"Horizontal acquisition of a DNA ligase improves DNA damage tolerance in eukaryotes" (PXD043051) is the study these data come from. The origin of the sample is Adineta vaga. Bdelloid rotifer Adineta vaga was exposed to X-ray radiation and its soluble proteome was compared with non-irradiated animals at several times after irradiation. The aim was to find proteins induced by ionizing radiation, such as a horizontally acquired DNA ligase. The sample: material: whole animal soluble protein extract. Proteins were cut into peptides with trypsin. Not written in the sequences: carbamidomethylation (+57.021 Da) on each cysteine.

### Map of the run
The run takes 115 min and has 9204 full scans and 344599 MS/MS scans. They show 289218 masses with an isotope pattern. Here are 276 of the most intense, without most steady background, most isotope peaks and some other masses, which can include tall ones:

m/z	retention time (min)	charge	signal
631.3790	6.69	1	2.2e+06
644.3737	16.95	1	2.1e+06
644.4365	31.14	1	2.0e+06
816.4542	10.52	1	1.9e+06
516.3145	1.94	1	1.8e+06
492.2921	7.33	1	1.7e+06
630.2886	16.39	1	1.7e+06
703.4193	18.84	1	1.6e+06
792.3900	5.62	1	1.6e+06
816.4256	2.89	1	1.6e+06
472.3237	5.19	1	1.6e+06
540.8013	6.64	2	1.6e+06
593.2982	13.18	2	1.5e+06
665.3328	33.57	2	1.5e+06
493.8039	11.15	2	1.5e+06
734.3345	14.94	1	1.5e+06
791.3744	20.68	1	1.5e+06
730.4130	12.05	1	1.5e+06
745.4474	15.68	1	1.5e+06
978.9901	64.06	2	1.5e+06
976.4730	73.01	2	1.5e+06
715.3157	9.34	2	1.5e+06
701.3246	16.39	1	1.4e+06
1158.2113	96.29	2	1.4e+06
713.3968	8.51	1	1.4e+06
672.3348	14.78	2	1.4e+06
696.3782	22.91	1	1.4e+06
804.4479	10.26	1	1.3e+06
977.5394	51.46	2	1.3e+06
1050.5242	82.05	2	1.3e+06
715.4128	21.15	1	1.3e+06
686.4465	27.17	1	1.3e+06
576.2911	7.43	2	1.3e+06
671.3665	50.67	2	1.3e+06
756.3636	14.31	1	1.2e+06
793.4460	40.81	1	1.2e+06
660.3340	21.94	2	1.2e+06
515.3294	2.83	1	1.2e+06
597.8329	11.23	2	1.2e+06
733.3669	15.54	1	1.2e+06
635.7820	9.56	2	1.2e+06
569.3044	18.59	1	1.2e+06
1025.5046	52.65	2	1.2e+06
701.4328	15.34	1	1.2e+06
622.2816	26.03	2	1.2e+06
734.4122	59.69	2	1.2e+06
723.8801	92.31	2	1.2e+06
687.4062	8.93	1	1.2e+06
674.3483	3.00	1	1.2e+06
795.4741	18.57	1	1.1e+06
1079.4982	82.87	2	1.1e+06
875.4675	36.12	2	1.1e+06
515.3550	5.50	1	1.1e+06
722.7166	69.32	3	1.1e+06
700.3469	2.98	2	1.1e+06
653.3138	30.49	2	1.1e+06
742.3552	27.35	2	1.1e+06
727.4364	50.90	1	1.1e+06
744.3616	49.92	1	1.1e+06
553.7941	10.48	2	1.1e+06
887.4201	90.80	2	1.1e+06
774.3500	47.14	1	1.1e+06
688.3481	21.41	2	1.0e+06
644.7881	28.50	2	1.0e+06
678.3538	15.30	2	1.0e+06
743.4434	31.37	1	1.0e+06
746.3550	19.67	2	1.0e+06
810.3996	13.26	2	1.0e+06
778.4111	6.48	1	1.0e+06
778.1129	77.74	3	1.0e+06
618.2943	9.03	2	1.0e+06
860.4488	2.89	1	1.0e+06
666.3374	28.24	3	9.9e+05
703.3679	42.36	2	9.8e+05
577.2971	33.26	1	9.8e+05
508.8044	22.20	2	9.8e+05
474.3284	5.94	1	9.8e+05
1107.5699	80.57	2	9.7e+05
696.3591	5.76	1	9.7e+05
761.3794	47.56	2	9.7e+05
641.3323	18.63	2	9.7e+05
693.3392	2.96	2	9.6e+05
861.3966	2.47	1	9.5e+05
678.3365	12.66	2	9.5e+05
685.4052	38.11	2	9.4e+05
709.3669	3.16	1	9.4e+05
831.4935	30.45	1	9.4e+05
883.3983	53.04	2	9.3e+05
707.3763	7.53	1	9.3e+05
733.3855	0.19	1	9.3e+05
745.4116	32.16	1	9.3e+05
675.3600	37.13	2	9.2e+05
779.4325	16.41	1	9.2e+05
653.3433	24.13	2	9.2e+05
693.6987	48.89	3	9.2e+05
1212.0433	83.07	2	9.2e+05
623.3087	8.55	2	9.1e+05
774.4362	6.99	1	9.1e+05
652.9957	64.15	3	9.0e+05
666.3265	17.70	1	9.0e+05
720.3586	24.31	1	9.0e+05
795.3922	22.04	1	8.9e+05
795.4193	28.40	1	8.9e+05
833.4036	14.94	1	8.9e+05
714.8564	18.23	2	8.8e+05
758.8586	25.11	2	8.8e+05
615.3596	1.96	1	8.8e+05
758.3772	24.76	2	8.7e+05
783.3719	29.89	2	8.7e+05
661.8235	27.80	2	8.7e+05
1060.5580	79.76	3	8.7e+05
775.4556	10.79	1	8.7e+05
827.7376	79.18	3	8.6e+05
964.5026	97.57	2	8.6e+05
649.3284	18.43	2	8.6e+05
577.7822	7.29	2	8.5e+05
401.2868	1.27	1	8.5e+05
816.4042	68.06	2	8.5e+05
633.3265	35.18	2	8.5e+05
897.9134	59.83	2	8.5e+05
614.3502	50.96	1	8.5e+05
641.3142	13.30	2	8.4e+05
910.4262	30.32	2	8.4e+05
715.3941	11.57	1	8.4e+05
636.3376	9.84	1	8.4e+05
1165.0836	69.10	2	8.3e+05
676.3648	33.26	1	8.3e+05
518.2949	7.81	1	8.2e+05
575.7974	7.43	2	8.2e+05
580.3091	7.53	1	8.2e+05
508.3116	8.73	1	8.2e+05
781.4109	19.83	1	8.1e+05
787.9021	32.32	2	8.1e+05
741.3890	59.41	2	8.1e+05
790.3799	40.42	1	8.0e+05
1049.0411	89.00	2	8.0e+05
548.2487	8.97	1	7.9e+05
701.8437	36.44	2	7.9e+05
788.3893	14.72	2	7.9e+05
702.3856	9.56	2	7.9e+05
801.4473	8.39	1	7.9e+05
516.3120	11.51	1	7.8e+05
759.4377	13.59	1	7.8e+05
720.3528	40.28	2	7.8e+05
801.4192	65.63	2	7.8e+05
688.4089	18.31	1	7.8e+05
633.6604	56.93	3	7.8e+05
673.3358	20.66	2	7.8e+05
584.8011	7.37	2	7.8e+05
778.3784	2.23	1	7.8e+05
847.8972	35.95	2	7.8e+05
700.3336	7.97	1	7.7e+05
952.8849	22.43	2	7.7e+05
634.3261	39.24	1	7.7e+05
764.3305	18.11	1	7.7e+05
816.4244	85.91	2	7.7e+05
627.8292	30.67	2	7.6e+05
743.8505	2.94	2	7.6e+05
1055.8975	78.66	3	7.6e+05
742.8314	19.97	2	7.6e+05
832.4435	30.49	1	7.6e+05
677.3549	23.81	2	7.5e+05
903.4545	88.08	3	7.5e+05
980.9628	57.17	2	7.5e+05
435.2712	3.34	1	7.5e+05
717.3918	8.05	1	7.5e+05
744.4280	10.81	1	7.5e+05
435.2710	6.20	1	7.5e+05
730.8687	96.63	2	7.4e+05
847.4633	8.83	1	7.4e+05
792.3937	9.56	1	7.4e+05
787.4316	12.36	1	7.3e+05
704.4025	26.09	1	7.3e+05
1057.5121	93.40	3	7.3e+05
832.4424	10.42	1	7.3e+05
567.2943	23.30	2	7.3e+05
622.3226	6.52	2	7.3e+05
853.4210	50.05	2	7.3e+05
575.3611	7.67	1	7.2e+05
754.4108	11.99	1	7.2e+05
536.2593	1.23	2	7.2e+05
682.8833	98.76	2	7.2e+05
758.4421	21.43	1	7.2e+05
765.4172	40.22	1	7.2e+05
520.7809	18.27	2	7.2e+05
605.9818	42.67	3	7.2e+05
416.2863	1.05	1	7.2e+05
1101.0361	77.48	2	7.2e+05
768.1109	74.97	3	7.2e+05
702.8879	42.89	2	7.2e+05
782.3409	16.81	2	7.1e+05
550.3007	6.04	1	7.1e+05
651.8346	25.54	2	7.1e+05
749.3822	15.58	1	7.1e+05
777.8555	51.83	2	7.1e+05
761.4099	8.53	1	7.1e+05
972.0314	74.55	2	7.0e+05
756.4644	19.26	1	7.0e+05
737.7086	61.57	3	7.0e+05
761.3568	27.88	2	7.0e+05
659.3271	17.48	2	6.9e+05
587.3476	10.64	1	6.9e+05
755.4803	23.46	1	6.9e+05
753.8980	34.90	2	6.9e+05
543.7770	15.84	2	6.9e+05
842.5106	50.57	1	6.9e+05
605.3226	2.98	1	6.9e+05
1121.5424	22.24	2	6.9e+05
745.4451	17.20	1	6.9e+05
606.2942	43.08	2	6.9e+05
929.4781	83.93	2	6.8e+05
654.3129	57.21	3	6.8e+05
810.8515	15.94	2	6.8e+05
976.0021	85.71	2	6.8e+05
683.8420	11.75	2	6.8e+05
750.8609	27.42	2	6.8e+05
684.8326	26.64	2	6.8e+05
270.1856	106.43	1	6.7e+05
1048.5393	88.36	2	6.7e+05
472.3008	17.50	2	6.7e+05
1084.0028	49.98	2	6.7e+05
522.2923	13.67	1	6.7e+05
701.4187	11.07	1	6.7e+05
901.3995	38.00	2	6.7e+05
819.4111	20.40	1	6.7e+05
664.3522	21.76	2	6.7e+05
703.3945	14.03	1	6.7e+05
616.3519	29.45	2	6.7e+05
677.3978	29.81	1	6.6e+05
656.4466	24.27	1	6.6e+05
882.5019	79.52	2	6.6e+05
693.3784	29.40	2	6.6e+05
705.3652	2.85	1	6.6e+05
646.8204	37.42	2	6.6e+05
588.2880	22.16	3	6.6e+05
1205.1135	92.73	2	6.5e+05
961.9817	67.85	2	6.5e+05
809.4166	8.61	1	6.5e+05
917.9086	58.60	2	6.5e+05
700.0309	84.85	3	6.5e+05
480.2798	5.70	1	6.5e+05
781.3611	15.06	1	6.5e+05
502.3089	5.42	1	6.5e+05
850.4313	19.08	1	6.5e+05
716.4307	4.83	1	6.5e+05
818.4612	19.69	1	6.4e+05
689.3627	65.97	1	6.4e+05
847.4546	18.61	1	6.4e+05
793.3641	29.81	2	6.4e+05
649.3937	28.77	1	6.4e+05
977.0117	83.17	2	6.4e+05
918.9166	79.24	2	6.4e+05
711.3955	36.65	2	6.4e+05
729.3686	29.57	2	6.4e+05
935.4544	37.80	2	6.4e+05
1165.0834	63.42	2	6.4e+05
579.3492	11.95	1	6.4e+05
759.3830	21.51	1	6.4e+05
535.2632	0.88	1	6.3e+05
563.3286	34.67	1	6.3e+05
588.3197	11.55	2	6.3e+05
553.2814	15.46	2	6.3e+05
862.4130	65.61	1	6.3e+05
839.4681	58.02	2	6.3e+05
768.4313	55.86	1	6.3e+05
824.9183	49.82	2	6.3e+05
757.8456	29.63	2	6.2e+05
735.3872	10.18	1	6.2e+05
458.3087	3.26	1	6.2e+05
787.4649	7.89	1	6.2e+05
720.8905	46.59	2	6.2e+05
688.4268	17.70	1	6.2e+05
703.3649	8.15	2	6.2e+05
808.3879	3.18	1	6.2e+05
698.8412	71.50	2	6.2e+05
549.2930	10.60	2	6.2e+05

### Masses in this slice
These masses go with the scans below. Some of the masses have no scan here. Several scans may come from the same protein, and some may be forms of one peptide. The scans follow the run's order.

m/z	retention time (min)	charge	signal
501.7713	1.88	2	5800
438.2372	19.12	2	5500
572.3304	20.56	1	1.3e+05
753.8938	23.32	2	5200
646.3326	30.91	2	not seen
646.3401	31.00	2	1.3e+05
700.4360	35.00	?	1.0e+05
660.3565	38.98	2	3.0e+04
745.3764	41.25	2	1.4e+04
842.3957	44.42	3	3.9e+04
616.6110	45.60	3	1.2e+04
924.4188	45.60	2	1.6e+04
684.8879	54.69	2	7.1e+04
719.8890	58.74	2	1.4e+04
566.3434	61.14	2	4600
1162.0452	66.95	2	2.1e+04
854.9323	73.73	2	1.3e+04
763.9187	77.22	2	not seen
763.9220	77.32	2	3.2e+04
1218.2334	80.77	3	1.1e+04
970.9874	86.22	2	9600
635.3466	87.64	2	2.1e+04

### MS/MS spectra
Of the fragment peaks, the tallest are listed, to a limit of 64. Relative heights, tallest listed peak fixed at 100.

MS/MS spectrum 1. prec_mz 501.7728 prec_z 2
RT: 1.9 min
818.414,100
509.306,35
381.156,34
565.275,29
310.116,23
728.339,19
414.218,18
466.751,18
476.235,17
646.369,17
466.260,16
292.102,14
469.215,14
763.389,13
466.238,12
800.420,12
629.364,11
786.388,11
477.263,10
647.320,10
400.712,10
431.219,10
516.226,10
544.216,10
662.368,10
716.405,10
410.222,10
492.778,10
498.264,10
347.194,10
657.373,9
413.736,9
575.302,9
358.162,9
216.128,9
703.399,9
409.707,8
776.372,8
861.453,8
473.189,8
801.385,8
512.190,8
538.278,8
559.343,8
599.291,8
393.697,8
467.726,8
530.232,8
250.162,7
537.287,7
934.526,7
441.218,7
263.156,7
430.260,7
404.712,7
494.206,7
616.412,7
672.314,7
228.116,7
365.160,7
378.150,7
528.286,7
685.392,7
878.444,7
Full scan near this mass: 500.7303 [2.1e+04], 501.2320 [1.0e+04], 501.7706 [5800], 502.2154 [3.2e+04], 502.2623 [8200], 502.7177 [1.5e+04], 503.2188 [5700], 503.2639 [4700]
What each peak is:
y4: 509.306
y5 +H: 646.369
y7 +GD: 818.414
y7^2: 409.707
y8^2 +I: 466.260
b6: 565.275
b7 +Y: 728.339
y7-18: 800.420
y7-17: 801.385
y7-18^2: 400.712
internal GDH: 310.116
internal GDHA: 381.156
What it could be:
#1 AIGDHAYKK | very strong

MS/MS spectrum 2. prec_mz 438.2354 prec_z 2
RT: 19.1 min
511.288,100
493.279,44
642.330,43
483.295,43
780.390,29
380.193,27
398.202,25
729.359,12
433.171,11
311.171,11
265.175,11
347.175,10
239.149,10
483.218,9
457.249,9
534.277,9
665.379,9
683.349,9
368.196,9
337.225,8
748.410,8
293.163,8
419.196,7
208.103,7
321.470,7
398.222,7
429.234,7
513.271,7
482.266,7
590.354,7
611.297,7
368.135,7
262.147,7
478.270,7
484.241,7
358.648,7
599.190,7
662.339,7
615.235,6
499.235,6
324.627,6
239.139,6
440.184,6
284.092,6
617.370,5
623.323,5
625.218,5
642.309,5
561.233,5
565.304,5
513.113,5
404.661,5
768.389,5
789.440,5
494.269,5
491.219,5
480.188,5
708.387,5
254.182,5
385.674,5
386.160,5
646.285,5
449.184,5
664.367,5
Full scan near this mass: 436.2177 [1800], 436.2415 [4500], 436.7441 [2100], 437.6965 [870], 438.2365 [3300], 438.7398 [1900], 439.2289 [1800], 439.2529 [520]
What each peak is:
y4: 478.270
y5 +S: 565.304
y6 +V: 664.367
b3 +QT[-18.0106]V: 311.171
b4 +S: 398.202
b5 +L: 511.288
b6 +M: 642.330
b7 +S: 729.359
y3-18: 347.175
b3-18: 293.163
b4-18: 380.193
b5-18: 493.279
b5-17: 494.269
a5: 483.295
precursor-18^2: 429.234
internal SLMS: 419.196
What it could be:
#1 QT[-18.0106]VSLMSK | strong

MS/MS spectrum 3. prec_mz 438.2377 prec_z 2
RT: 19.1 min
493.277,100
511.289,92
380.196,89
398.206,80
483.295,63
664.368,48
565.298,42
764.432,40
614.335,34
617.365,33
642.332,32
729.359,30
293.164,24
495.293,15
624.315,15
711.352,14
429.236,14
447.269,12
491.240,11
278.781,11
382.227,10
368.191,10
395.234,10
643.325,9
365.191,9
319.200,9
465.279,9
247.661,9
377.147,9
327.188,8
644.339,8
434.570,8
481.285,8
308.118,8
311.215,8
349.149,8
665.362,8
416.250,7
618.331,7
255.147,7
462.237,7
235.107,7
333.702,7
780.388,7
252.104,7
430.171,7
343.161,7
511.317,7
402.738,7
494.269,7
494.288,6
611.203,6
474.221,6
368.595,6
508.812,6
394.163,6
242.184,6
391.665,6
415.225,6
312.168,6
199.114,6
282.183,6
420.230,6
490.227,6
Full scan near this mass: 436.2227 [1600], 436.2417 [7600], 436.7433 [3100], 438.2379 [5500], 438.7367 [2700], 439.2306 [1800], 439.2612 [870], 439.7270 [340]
The same precursor as scan 2 and at about the same time. Shared peaks include scan 2's b4, b5, b6, b7, y5 and y6.
What each peak is:
y3 +MSK: 365.191
y5 +SL: 565.298
y6 +V: 664.368
b4: 398.206
b5 +L: 511.289
b6 +M: 642.332
b7 +S: 729.359
b3-18: 293.164
b4-18: 380.196
b5-18: 493.277
b5-17: 494.269
b6-18: 624.315
b7-18: 711.352
a5: 483.295
a6: 614.335
precursor-18^2: 429.236
What it could be:
#1 QT[-18.0106]VSLMSK | strong

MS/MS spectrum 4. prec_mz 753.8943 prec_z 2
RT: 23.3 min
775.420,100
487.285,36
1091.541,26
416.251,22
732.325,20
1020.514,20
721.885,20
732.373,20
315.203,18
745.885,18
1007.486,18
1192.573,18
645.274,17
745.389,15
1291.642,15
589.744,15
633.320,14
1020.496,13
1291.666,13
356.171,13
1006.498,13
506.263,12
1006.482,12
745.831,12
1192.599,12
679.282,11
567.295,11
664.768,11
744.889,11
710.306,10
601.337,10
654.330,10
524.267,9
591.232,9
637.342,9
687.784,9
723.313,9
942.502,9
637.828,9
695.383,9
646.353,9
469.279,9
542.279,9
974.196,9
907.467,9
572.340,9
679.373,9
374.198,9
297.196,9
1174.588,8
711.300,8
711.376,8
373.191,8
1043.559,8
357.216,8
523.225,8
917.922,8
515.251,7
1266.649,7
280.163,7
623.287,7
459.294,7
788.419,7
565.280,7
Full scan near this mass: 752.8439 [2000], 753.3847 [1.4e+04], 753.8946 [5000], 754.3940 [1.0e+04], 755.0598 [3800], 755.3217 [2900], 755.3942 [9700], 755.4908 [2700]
What each peak is:
y5: 565.280
y7 +PL: 775.420
y9 +NM: 1020.496
y10 +A: 1091.541
y11 +T: 1192.599
y12 +V: 1291.666
b3 +SKV: 315.203
b4 +T: 416.251
b5 +A: 487.285
b6 +N: 601.337
b7 +M: 732.373
b9 +PL: 942.502
b10 +T: 1043.559
y11-18: 1174.588
y12-17^2: 637.828
b3-18: 297.196
b5-18: 469.279
a5: 459.294
precursor-18^2: 744.889
precursor-17^2: 745.389
internal PLTET: 542.279
precursor-17^2 M+1: 745.885
What it could be:
#1 SKVTANMPLTETSK | very strong

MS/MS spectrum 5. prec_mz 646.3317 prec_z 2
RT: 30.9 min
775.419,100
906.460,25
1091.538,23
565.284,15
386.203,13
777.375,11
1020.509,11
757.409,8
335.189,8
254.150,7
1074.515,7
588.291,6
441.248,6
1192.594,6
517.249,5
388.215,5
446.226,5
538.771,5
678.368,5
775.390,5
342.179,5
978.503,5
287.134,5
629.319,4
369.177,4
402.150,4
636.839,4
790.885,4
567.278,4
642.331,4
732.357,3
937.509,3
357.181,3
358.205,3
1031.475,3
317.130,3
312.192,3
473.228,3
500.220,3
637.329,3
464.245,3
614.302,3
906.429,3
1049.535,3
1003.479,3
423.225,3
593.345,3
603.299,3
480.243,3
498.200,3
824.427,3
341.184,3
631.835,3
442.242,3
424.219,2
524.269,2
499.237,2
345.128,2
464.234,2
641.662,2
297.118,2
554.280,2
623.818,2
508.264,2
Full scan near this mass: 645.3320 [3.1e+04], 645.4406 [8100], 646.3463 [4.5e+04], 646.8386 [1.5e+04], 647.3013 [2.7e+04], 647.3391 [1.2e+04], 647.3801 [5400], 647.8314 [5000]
Compared with scan 4, the neutral mass is about 215.13 Da lighter. Shared peaks include scan 4's y5, y7, y9, y10 and y11. Shifted by that mass: scan 4's b6 to 386.203 (b4 here), b7 to 517.249 (b5 here).
What each peak is:
y3 +TSK: 335.189
y4 +E: 464.234
y5 +T: 565.284
y6 +L: 678.368
y7 +P: 775.419
y7^2: 388.215
y8 +M: 906.460
y9 +N: 1020.509
y10 +A: 1091.538
y11 +T: 1192.594
b4: 386.203
b5 +M: 517.249
b6 +P: 614.302
y4-18: 446.226
y7-18: 757.409
y9-17: 1003.479
y10-17: 1074.515
y11-17^2: 588.291
b3-18: 254.150
b4-17: 369.177
b5-18: 499.237
b5-17: 500.220
precursor-18^2: 637.329
internal TAN: 287.134
internal PLT: 312.192
internal ANM: 317.130
internal PLTETS: 629.319
What it could be:
#1 VTANMPLTETSK | very strong

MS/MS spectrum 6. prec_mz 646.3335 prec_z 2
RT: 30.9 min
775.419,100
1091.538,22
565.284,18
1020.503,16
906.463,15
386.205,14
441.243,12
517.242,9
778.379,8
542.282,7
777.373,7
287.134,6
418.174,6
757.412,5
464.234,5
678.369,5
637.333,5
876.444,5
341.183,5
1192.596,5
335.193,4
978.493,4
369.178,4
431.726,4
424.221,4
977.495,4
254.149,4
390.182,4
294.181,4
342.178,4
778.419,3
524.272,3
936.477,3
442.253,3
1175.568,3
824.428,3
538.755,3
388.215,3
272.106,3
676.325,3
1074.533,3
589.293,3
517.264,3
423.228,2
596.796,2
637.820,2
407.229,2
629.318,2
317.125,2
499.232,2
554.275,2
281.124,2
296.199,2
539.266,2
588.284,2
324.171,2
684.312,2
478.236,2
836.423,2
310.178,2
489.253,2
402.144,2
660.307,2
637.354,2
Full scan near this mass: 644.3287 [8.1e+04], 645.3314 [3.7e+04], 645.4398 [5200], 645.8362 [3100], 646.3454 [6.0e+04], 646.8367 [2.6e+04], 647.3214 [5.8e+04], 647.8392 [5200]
Same precursor as scan 5 and at about the same time. The peaks in common include that scan's y5, y6, y7, y7^2, y8, y9, y10 and y11.
What each peak is:
y3 +TSK: 335.193
y4 +E: 464.234
y5 +T: 565.284
y6 +L: 678.369
y7 +P: 775.419
y7^2: 388.215
y8 +M: 906.463
y9 +N: 1020.503
y10 +A: 1091.538
y11 +T: 1192.596
y11^2: 596.796
b4: 386.205
b5 +M: 517.242
y7-18: 757.412
y10-17: 1074.533
y11-17: 1175.568
y11-17^2: 588.284
b3-18: 254.149
b4-17: 369.178
b5-18: 499.232
a5: 489.253
precursor-18^2: 637.333
precursor-17^2: 637.820
internal TAN: 287.134
internal TANM: 418.174
internal PLTET: 542.282
internal PLTETS: 629.318
What it could be:
#1 VTANMPLTETSK | very strong

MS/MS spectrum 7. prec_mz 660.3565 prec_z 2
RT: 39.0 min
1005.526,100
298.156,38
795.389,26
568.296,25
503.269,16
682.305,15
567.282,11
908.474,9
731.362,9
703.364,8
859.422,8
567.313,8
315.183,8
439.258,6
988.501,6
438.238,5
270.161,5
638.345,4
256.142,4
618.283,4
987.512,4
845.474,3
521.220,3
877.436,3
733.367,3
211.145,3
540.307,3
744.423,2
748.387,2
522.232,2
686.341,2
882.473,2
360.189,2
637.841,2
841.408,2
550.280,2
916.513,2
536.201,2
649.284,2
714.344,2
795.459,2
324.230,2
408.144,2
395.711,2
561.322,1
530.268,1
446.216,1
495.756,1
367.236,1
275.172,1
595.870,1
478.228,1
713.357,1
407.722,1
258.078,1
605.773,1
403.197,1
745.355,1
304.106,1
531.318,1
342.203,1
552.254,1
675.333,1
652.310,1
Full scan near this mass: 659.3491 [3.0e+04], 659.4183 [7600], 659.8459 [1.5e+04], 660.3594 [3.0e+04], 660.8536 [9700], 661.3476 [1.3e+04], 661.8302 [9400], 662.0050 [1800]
What each peak is:
y2 +QK: 275.172
y3 +Y: 438.238
y4 +E: 567.282
y5 +D: 682.305
y6 +L: 795.389
y7 +I: 908.474
y8 +P: 1005.526
y8^2: 503.269
y9^2 +K: 567.313
b2 +WK: 315.183
b7: 882.473
y8-18: 987.512
y8-17: 988.501
b2-17: 298.156
internal PI: 211.145
internal PIL: 324.230
internal ILD: 342.203
internal DEY: 408.144
internal PILD: 439.258
internal DEYQ: 536.201
internal PILDE: 568.296
internal PILDEY: 731.362
What it could be:
#1 WKPILDEYQK | very strong

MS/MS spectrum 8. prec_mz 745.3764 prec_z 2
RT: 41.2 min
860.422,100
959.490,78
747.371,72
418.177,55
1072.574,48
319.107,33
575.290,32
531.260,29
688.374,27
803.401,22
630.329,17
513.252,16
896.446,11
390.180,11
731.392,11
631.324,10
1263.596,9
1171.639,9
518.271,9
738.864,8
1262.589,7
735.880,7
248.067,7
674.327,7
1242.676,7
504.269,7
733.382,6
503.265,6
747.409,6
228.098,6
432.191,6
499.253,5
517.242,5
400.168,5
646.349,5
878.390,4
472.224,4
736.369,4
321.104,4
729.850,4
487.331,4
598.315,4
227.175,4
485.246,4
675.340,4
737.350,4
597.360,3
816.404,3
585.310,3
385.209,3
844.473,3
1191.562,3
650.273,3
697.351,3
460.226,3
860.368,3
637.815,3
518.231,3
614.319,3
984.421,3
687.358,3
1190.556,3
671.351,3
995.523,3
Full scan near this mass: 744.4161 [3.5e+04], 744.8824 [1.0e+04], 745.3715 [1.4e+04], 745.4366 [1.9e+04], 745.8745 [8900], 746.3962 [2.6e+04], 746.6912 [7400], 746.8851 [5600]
What each peak is:
y5: 518.271
y6 +G: 575.290
y7 +I: 688.374
y8 +D: 803.401
y9 +G: 860.422
y10 +V: 959.490
y11 +I: 1072.574
y12 +V: 1171.639
y13 +A: 1242.676
b2 +SC: 248.067
b3 +A: 319.107
b4 +V: 418.177
b5 +I: 531.260
b6 +V: 630.329
y7-17: 671.351
b4-18: 400.168
b5-18: 513.252
a4: 390.180
a5: 503.265
precursor-18^2: 736.369
internal IVGD: 385.209
What it could be:
#1 SCAVIVGDIGGTNAR | very strong

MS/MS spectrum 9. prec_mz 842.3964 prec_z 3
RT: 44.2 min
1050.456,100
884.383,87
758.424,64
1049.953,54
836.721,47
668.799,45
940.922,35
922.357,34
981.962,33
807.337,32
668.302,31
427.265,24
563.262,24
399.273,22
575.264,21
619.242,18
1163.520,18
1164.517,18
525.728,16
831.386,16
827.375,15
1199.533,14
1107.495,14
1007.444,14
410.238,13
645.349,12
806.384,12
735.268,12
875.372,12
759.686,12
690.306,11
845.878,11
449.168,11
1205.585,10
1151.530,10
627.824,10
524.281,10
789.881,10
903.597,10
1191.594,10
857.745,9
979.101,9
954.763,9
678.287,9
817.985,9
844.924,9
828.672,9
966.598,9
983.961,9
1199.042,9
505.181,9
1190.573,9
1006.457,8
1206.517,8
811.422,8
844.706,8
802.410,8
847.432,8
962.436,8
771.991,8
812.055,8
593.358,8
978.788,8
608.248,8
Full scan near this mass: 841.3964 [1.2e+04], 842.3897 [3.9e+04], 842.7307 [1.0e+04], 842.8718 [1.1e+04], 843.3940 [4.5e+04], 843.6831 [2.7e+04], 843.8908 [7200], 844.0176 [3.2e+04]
What each peak is:
y4: 563.262
y5 +D: 678.287
y6 +E: 807.337
y7 +D: 922.357
y8 +K: 1050.456
y8^2: 525.728
y9^2 +V: 575.264
y11^2 +GE: 668.302
y15^2: 884.383
y16^2 +I: 940.922
y17^2 +M: 1006.457
y18^2 +S: 1049.953
y20^2 +NI: 1163.520
y21^2 +A: 1199.042
b4: 427.265
b6 +SM: 645.349
b7 +I: 758.424
b11: 1190.573
b15^2: 802.410
b18^2 +DED: 981.962
y15-18^2: 875.372
b4-17: 410.238
a4: 399.273
precursor-17^3: 836.721
y11^2 M+1: 668.799
What it could be:
#1 KANISMIPGYDGEVKDEDECVR | moderate

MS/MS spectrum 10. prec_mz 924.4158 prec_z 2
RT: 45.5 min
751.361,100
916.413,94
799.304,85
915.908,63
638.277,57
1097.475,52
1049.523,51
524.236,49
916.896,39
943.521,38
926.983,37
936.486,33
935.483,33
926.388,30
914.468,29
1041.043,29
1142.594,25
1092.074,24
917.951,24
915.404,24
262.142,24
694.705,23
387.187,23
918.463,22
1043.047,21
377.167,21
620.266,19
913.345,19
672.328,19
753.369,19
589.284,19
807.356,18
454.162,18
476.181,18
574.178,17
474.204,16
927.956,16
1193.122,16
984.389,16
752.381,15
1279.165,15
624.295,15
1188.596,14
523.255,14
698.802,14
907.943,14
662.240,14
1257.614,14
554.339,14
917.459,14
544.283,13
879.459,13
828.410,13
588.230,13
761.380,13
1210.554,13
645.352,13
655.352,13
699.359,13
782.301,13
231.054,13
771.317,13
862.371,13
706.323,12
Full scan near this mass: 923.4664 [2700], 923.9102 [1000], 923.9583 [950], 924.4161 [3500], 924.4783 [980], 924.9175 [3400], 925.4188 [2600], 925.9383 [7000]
What each peak is:
y2 +DK: 262.142
y3 +D: 377.167
y4 +F: 524.236
y5 +N: 638.277
y6 +L: 751.361
y8 +AI: 935.483
y9 +N: 1049.523
y11 +AH: 1257.614
b4: 476.181
b6 +DA: 662.240
b7 +H: 799.304
b8 +N: 913.345
b9 +A: 984.389
b10 +I: 1097.475
b11 +L: 1210.554
y5-18: 620.266
y8-17: 918.463
b5-17: 574.178
precursor-18^2: 915.404
precursor-17^2: 915.908
precursor-17^2 M+1: 916.413
y8 M+1: 936.486
What it could be:
#1 MSQEDAHNAILNFDDK | very strong

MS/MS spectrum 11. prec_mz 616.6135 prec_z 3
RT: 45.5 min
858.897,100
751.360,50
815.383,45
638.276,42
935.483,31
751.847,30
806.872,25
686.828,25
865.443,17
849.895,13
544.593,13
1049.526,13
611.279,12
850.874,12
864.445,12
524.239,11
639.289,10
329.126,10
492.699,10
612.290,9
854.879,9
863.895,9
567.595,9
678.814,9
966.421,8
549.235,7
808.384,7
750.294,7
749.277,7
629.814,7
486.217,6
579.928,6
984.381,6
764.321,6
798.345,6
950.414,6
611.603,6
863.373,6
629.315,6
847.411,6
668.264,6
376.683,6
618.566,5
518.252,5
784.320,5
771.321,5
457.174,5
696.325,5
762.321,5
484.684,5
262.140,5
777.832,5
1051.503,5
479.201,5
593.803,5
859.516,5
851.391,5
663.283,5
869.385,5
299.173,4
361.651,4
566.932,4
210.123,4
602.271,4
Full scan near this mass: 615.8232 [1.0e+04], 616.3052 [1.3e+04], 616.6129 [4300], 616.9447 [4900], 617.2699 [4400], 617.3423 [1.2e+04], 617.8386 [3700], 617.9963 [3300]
The same neutral mass as scan 10, at another charge and at about the same time. The peaks in common include that scan's b9, y2, y4, y5, y6, y8 and y9.
What each peak is:
y2 +DK: 262.140
y4 +FD: 524.239
y5 +N: 638.276
y6 +L: 751.360
y7 +I: 864.445
y8 +A: 935.483
y9 +N: 1049.526
y10^2 +H: 593.803
y11^2 +A: 629.315
y12^2 +D: 686.828
y14^2 +QE: 815.383
y15^2 +S: 858.897
b8^2: 457.174
b9 +A: 984.381
b9^2: 492.699
b10^2 +I: 549.235
y7-17: 847.411
y14-17^2: 806.872
y15-18^2: 849.895
b3-18: 329.126
internal NAI: 299.173
y11^2 M+1: 629.814
What it could be:
#1 MSQEDAHNAILNFDDK | very strong

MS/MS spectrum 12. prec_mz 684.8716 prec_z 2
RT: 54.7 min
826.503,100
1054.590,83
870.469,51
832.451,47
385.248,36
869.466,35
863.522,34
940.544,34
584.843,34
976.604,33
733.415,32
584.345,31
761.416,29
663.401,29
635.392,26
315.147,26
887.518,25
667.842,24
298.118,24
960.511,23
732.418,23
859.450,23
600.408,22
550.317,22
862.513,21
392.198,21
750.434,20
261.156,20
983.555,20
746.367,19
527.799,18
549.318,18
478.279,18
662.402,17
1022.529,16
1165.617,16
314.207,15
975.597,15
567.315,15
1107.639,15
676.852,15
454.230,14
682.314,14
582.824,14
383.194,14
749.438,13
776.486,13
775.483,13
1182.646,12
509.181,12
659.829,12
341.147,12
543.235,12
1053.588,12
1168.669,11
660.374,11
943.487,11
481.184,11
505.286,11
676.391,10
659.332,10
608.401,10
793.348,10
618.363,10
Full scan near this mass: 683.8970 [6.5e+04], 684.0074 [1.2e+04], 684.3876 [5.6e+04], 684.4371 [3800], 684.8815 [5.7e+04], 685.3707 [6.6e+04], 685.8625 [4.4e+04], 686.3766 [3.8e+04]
What each peak is: -
What it could be: no reliable match

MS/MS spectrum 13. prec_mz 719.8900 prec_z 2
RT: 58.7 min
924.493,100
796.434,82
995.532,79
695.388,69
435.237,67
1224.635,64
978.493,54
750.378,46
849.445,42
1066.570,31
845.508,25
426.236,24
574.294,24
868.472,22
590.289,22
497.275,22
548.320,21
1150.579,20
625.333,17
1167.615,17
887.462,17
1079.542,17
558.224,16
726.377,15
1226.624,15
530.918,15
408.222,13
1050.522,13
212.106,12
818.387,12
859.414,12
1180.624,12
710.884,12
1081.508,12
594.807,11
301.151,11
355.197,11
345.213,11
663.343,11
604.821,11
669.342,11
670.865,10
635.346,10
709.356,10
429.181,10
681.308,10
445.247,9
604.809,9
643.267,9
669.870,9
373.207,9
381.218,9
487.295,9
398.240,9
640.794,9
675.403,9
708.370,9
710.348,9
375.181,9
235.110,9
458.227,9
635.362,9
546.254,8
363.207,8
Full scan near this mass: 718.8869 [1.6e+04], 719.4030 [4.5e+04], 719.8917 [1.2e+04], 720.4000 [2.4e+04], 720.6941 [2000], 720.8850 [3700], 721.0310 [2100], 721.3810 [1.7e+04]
What each peak is:
y3 +PYR: 435.237
y4 +L: 548.320
y5 +F: 695.388
y6 +T: 796.434
y7 +Q: 924.493
y8 +A: 995.532
y9 +A: 1066.570
y10 +T: 1167.615
y11 +G: 1224.635
b4: 373.207
y10-17: 1150.579
b4-18: 355.197
b5-18: 426.236
b6-18: 497.275
b7-18: 625.333
b8-18: 726.377
a4: 345.213
precursor-18^2: 710.884
internal AQT: 301.151
What it could be:
#1 TLGTAAQTFLPYR | very strong

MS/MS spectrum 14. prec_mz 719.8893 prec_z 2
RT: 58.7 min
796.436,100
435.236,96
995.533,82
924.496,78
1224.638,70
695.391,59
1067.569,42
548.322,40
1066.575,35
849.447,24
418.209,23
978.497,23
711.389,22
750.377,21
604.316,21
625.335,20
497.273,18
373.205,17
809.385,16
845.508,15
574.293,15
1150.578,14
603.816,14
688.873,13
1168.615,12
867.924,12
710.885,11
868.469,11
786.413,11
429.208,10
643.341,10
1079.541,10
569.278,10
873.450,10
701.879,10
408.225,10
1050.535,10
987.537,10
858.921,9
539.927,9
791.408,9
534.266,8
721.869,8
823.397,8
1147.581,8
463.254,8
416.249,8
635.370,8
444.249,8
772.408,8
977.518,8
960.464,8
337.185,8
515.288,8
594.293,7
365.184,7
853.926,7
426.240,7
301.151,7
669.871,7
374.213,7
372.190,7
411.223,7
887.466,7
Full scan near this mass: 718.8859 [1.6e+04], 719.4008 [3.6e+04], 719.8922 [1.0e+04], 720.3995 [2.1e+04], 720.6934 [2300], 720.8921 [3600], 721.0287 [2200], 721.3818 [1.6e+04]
The same precursor as scan 13 and at about the same time. Shared peaks include that scan's y3, y4, y5, y6, y7, y8, y9 and y11.
What each peak is:
y3 +PYR: 435.236
y4 +L: 548.322
y5 +F: 695.391
y6 +T: 796.436
y7 +Q: 924.496
y8 +A: 995.533
y9 +A: 1066.575
y11 +GT: 1224.638
b4: 373.205
b5 +A: 444.249
b6 +A: 515.288
b7 +Q: 643.341
y3-17: 418.209
y8-18: 977.518
y8-17: 978.497
y10-17: 1150.578
y11-18^2: 603.816
y11-17^2: 604.316
b5-18: 426.240
b6-18: 497.273
b7-18: 625.335
b9-18: 873.450
a5: 416.249
precursor-18^2: 710.885
internal AQT: 301.151
internal TAAQ: 372.190
y9 M+1: 1067.569
What it could be:
#1 TLGTAAQTFLPYR | very strong

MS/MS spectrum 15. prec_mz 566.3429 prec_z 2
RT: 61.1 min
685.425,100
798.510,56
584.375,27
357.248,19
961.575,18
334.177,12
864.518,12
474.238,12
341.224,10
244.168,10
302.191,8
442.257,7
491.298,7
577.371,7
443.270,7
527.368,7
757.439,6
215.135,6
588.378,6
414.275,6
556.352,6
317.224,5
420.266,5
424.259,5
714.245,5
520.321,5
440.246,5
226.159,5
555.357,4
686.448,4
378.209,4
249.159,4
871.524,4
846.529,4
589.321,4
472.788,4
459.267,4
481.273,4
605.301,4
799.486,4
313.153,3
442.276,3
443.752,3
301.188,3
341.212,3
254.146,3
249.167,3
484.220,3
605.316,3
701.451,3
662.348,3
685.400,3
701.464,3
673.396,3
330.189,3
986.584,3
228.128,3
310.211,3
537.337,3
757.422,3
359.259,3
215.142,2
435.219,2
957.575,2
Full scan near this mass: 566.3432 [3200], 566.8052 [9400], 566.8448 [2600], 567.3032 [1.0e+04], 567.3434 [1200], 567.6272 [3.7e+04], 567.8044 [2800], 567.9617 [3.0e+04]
What each peak is:
y2 +PK: 244.168
y3 +L: 357.248
y6 +GGI: 584.375
y7 +T: 685.425
y8 +I: 798.510
y9 +Y: 961.575
b3 +GLY: 334.177
b7: 662.348
b8-18: 757.422
What it could be:
#1 GLYITGGILPK | very strong

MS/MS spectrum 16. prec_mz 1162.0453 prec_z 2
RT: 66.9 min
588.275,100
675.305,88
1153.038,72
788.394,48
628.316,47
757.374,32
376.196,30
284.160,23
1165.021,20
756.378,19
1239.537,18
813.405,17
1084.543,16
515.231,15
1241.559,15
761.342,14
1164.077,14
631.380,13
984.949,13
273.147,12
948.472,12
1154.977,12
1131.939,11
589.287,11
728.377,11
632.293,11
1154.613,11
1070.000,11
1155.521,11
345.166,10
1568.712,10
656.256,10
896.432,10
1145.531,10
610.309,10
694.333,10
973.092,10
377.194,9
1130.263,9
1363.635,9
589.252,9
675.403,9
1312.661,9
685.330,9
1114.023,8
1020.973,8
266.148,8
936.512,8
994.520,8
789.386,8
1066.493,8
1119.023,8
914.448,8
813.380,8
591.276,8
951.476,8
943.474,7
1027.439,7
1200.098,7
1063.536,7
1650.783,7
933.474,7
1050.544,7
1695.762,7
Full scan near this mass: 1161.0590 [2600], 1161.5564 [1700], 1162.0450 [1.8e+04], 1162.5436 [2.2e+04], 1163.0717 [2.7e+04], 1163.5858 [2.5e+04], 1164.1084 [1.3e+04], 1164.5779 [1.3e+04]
What each peak is:
y4: 376.196
y6 +PD: 588.275
y7 +S: 675.305
y8 +L: 788.394
y12: 1239.537
y18: 1695.762
y20^2 +CL: 984.949
y22^2 +VA: 1070.000
b3 +SPV: 284.160
b5 +AC: 515.231
b6 +L: 628.316
b7 +G: 685.330
b8 +A: 756.378
b9 +G: 813.380
b10 +T: 914.448
b12 +GL: 1084.543
b3-18: 266.148
b6-18: 610.309
b10-18: 896.432
a8: 728.377
precursor-18^2: 1153.038
What it could be:
#1 SPVACLGAGTGLGACYLSPDGSGR | very strong

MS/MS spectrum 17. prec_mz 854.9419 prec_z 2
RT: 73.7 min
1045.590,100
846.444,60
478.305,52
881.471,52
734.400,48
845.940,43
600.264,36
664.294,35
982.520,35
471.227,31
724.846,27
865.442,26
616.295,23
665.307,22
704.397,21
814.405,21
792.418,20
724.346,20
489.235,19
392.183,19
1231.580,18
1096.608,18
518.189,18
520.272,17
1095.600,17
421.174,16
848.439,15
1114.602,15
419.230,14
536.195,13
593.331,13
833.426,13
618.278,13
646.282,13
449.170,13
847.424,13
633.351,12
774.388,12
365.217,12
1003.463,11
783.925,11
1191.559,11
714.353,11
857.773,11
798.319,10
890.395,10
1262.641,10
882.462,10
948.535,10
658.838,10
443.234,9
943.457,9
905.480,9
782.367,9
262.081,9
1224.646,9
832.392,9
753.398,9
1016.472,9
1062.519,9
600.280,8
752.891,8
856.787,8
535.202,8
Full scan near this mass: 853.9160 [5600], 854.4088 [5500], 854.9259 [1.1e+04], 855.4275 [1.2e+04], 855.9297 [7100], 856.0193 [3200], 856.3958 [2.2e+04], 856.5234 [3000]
What each peak is:
y3 +AFK: 365.217
y4 +I: 478.305
y5 +D: 593.331
y8 +ELL: 948.535
y9 +P: 1045.590
y12^2 +FSK: 704.397
b4: 449.170
b5 +S: 536.195
b6 +K: 664.294
b8 +PE: 890.395
b9 +L: 1003.463
b11 +LD: 1231.580
b11^2: 616.295
y13-17^2: 753.398
b5-18: 518.189
b6-18: 646.282
a4: 421.174
precursor-18^2: 845.940
precursor-17^2: 846.444
What it could be:
#1 EGDFSKPELLDIAFK | very strong

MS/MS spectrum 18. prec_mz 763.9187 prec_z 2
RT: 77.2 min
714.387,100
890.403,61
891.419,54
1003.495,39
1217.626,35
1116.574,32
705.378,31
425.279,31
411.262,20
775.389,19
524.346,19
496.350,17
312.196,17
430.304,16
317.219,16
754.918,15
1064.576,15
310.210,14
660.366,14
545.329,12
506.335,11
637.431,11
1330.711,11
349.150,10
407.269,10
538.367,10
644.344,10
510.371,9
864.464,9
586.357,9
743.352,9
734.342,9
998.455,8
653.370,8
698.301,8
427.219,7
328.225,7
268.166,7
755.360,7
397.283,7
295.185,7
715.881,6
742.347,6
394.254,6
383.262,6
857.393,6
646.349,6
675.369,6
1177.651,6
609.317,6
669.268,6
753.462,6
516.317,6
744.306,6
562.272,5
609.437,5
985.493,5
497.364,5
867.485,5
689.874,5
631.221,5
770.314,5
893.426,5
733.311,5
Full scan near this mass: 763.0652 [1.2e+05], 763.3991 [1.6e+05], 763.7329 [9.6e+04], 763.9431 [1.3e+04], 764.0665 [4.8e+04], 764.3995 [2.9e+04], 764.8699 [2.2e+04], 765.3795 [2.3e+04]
What each peak is:
y3 +GLK: 317.219
y4 +L: 430.304
y5 +D: 545.329
y7 +DD: 775.389
y8 +D: 890.403
y9 +I: 1003.495
y10 +L: 1116.574
y11 +T: 1217.626
y11^2: 609.317
y12 +L: 1330.711
y13^2 +P: 714.387
b3 +VPL: 310.210
b4 +T: 411.262
b5 +L: 524.346
b6 +I: 637.431
b8 +DD: 867.485
y9-18: 985.493
y13-18^2: 705.378
b5-18: 506.335
a5: 496.350
a6: 609.437
precursor-18^2: 754.918
internal LTL: 328.225
internal PLTL: 425.279
What it could be:
#1 VPLTLIDDDDLGLK | very strong
Probable co-eluting peptide: NAYISIFMAPSIAK (2+, m/z 763.41): b3 349.150, y6 586.357, y8 864.464, y10 1064.576

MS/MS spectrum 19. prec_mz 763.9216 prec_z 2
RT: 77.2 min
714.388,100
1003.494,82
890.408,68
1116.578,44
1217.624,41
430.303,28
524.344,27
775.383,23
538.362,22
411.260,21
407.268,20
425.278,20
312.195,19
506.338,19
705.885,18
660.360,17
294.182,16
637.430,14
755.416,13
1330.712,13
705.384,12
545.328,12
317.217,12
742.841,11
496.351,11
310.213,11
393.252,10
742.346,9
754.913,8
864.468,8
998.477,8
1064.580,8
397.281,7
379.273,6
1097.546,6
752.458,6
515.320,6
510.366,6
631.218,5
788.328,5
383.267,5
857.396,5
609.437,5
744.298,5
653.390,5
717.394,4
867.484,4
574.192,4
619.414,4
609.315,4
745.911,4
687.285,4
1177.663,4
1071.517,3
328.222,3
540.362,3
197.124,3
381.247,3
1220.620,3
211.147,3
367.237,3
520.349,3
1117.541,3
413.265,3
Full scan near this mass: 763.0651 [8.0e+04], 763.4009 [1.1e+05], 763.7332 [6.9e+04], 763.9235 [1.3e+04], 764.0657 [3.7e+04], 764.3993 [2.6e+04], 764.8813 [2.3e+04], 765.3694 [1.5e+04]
Same precursor as scan 18 and at about the same time. The peaks in common include that scan's y7, y8, y9, y10, y11, y11^2, y12 and y13^2.
What each peak is:
y3 +GLK: 317.217
y4 +L: 430.303
y5 +D: 545.328
y6 +D: 660.360
y7 +D: 775.383
y8 +D: 890.408
y9 +I: 1003.494
y10 +L: 1116.578
y11 +T: 1217.624
y11^2: 609.315
y12 +L: 1330.712
y13^2 +P: 714.388
b3 +VPL: 310.213
b4 +T: 411.260
b5 +L: 524.344
b6 +I: 637.430
b7 +D: 752.458
b8 +D: 867.484
b10 +DD: 1097.546
y13-18^2: 705.384
b4-18: 393.252
b5-18: 506.338
b6-18: 619.414
a4: 383.267
a5: 496.351
a6: 609.437
precursor-18^2: 754.913
precursor-17^2: 755.416
internal LTL: 328.222
internal PLTL: 425.278
internal PLTLI: 538.362
internal PLTLID: 653.390
y13-18^2 M+1: 705.885
What it could be:
#1 VPLTLIDDDDLGLK | very strong
Probable co-eluting peptide: NAYISIFMAPSIAK (2+, m/z 763.41): y5 515.320, y7 717.394, y8 864.468, y10 1064.580, y11 1177.663

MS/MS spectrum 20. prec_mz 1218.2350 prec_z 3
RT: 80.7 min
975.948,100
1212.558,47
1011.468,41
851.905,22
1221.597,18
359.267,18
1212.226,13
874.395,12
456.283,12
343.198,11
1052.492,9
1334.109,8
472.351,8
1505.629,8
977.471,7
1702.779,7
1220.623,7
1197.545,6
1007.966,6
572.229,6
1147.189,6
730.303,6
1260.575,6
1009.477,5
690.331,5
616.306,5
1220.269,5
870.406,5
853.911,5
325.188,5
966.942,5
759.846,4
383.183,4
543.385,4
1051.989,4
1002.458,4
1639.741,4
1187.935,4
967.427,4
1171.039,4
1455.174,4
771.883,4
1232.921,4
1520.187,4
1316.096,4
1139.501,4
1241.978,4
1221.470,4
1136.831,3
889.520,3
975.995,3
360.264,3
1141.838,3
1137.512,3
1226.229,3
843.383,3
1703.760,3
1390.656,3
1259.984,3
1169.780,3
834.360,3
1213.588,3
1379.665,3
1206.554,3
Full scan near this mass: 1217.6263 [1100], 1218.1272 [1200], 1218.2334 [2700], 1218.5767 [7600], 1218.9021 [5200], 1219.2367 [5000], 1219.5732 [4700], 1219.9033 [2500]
What each peak is:
y3 +IVK: 359.267
y4 +I: 472.351
y5 +A: 543.385
y8 +NMT: 889.520
y13: 1379.665
y13^2: 690.331
y17^2: 870.406
y19^2 +PN: 975.948
y20^2 +A: 1011.468
b10: 1221.597
b12^2 +HC: 759.846
b14 +LA: 1702.779
b14^2: 851.905
b17^2 +PNT: 1007.966
b20^2 +SGD: 1137.512
y19-18^2: 966.942
y19-17^2: 967.427
y20-18^2: 1002.458
y22-17^2: 1139.501
b14-17^2: 843.383
precursor-18^3: 1212.226
precursor-17^3: 1212.558
internal PNTSGD: 572.229
What it could be:
#1 LSQICEELFTHCLAPNTSGDGTGCDNMTAIIVK | strong

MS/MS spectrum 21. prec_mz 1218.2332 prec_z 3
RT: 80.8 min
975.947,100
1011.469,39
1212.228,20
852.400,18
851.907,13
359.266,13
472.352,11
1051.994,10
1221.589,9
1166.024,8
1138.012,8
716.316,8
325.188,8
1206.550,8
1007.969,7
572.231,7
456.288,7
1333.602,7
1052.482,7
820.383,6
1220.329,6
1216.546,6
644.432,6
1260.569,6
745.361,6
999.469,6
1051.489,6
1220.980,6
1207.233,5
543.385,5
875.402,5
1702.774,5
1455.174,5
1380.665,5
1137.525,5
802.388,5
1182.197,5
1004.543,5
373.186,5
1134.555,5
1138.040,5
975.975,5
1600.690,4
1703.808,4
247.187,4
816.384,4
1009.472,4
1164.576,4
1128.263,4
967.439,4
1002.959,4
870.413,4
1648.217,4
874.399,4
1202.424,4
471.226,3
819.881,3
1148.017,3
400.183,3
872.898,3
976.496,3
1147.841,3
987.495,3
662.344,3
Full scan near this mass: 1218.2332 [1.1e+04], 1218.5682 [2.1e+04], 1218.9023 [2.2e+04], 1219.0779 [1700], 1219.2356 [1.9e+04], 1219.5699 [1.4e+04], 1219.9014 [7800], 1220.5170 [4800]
The same precursor as scan 20 and at about the same time. The peaks in common include scan 20's b17^2, b20^2, y3, y4, y5, y17^2, y19^2 and y20^2.
What each peak is:
y3 +IVK: 359.266
y4 +I: 472.352
y5 +A: 543.385
y6 +T: 644.432
y9 +DNM: 1004.543
y10 +C: 1164.576
y16^2: 819.881
y17^2 +T: 870.413
y19^2 +PN: 975.947
y20^2 +A: 1011.469
y22^2 +CL: 1148.017
b10: 1221.589
b13^2 +HCL: 816.384
b14 +A: 1702.774
b14^2: 851.907
b17^2 +PNT: 1007.969
b18^2 +S: 1051.489
b20^2 +GD: 1137.525
b21^2 +G: 1166.024
b22^2 +T: 1216.546
y19-17^2: 967.439
y20-17^2: 1002.959
b17-17^2: 999.469
precursor-18^3: 1212.228
internal PNTS: 400.183
internal PNTSGD: 572.231
y16^2 M+1: 820.383
b18^2 M+1: 1051.994
What it could be:
#1 LSQICEELFTHCLAPNTSGDGTGCDNMTAIIVK | very strong

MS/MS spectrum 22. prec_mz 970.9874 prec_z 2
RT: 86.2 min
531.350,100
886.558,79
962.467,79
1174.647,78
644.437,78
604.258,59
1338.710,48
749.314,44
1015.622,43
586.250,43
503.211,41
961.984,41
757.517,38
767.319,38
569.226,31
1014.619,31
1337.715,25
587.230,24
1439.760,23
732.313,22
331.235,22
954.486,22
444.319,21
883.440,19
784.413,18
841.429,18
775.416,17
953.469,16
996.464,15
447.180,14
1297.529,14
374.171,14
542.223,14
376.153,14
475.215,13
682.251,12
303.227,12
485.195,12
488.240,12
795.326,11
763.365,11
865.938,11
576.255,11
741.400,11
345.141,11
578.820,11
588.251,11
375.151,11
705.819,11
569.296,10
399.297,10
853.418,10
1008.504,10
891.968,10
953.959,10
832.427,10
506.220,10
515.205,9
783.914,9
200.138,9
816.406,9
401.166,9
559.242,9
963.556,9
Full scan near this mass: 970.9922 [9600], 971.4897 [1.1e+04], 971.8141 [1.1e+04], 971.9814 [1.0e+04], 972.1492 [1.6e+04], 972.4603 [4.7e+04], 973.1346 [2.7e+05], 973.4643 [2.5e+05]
What each peak is:
y3 +LAK: 331.235
y4 +L: 444.319
y5 +S: 531.350
y6 +L: 644.437
y7 +I: 757.517
y8 +E: 886.558
y9 +Q: 1014.619
y10 +C: 1174.647
y11 +Y: 1337.715
y13^2 +QT: 783.914
y14^2 +D: 841.429
b4: 375.151
b5 +Q: 503.211
b6 +T: 604.258
b7 +Y: 767.319
b11: 1297.529
y2-18: 200.138
y10-18^2: 578.820
y14-18^2: 832.427
y15-17^2: 883.440
b5-18: 485.195
b6-18: 586.250
b6-17: 587.230
b7-18: 749.314
a5: 475.215
precursor-18^2: 961.984
precursor-17^2: 962.467
internal TDQ: 345.141
What it could be:
#1 ASTDQTYCQEILSLLAK | very strong

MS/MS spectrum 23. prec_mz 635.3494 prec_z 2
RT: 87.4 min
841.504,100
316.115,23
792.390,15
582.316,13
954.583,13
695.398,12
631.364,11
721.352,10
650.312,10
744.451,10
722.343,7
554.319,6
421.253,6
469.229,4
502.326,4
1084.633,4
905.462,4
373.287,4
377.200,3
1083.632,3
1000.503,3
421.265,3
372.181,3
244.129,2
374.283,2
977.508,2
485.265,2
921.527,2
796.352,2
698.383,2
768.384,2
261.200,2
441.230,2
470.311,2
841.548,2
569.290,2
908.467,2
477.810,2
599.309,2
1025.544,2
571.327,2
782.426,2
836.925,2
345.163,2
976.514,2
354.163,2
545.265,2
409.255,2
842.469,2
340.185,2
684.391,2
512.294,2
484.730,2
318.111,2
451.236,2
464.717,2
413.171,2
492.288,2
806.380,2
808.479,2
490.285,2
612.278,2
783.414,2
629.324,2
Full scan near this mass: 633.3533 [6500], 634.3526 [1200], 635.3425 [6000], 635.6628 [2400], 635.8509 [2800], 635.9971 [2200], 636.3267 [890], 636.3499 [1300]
What each peak is:
y3 +LLK: 373.287
y4 +E: 502.326
y5 +E: 631.364
y6 +I: 744.451
y7 +P: 841.504
y7^2: 421.253
b7: 768.384
internal PIE: 340.185
internal PIEE: 469.229
internal PIEEL: 582.316
internal PIEELL: 695.398
What it could be:
#1 EAEVPIEELLK | moderate
Probable co-eluting peptide: VNQIGSVTEAIAACIMAR (3+, m/z 635.33): y5 650.312, b7 698.383, y6 721.352, y7 792.390, y9 976.514

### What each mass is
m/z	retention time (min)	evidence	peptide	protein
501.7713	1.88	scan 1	AIGDHAYKK	protein-serine/threonine phosphatase (A0A815BFR9)
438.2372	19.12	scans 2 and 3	QT[-18.0106]VSLMSK	Charged multivesicular body protein 1b (A0A813R9B5)
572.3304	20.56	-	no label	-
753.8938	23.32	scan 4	SKVTANMPLTETSK	Charged multivesicular body protein 1b (A0A813R9B5)
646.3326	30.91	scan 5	VTANMPLTETSK	Charged multivesicular body protein 1b (A0A813R9B5)
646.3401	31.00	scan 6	VTANMPLTETSK	Charged multivesicular body protein 1b (A0A813R9B5)
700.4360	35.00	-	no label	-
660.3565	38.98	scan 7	WKPILDEYQK	Xylose isomerase-like TIM barrel domain-containing protein (A0A815UTW5)
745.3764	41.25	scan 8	SCAVIVGDIGGTNAR	Glucokinase (A0A814XJH9)
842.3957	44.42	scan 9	KANISMIPGYDGEVKDEDECVR (uncertain)	-
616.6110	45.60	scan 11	MSQEDAHNAILNFDDK	protein-serine/threonine phosphatase (A0A815BFR9)
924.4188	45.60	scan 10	MSQEDAHNAILNFDDK	protein-serine/threonine phosphatase (A0A815BFR9)
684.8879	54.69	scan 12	no label	-
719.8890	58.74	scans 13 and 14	TLGTAAQTFLPYR	Glucokinase (A0A814XJH9)
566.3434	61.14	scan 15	GLYITGGILPK	Glucokinase (A0A814XJH9)
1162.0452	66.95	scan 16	SPVACLGAGTGLGACYLSPDGSGR	Glucokinase (A0A814XJH9)
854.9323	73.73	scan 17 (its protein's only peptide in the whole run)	EGDFSKPELLDIAFK	NAD(P)-binding domain-containing protein (A0A815M7W6) (rests on one peptide)
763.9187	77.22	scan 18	VPLTLIDDDDLGLK	a variant or close relative of Glucokinase (A0A814XJH9)
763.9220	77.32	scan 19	VPLTLIDDDDLGLK	a variant or close relative of Glucokinase (A0A814XJH9)
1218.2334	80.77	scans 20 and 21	LSQICEELFTHCLAPNTSGDGTGCDNMTAIIVK	protein-serine/threonine phosphatase (A0A815BFR9)
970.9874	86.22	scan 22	ASTDQTYCQEILSLLAK	Xylose isomerase-like TIM barrel domain-containing protein (A0A815UTW5)
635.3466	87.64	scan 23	EAEVPIEELLK (uncertain)	a variant or close relative of protein-serine/threonine phosphatase (A0A815BFR9), if the peptide is right

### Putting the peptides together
- Scans 1, 10, 11, 20 and 21: 3 peptides of protein-serine/threonine phosphatase (EDS130_LOCUS28932, A0A815BFR9, Adineta ricciae). These scans cover residues 34-49, 489-497 and 555-587 of its 675 residues. Scan 23 may belong here too.
- Scans 2, 3, 4, 5 and 6: 3 peptides of Charged multivesicular body protein 1b (EDS130_LOCUS3637, A0A813R9B5, Adineta ricciae). These scans cover residues 92-111 of its 194 residues.
- Scans 7 and 22: 2 peptides of Xylose isomerase-like TIM barrel domain-containing protein (XAT740_LOCUS40783, A0A815UTW5, Adineta ricciae). These scans cover residues 42-58 and 158-167 of its 333 residues.
- Scans 8, 13, 14, 15, 16, 18 and 19: 5 peptides of Glucokinase (EDS130_LOCUS25941, A0A814XJH9, Adineta ricciae) or of its close relatives.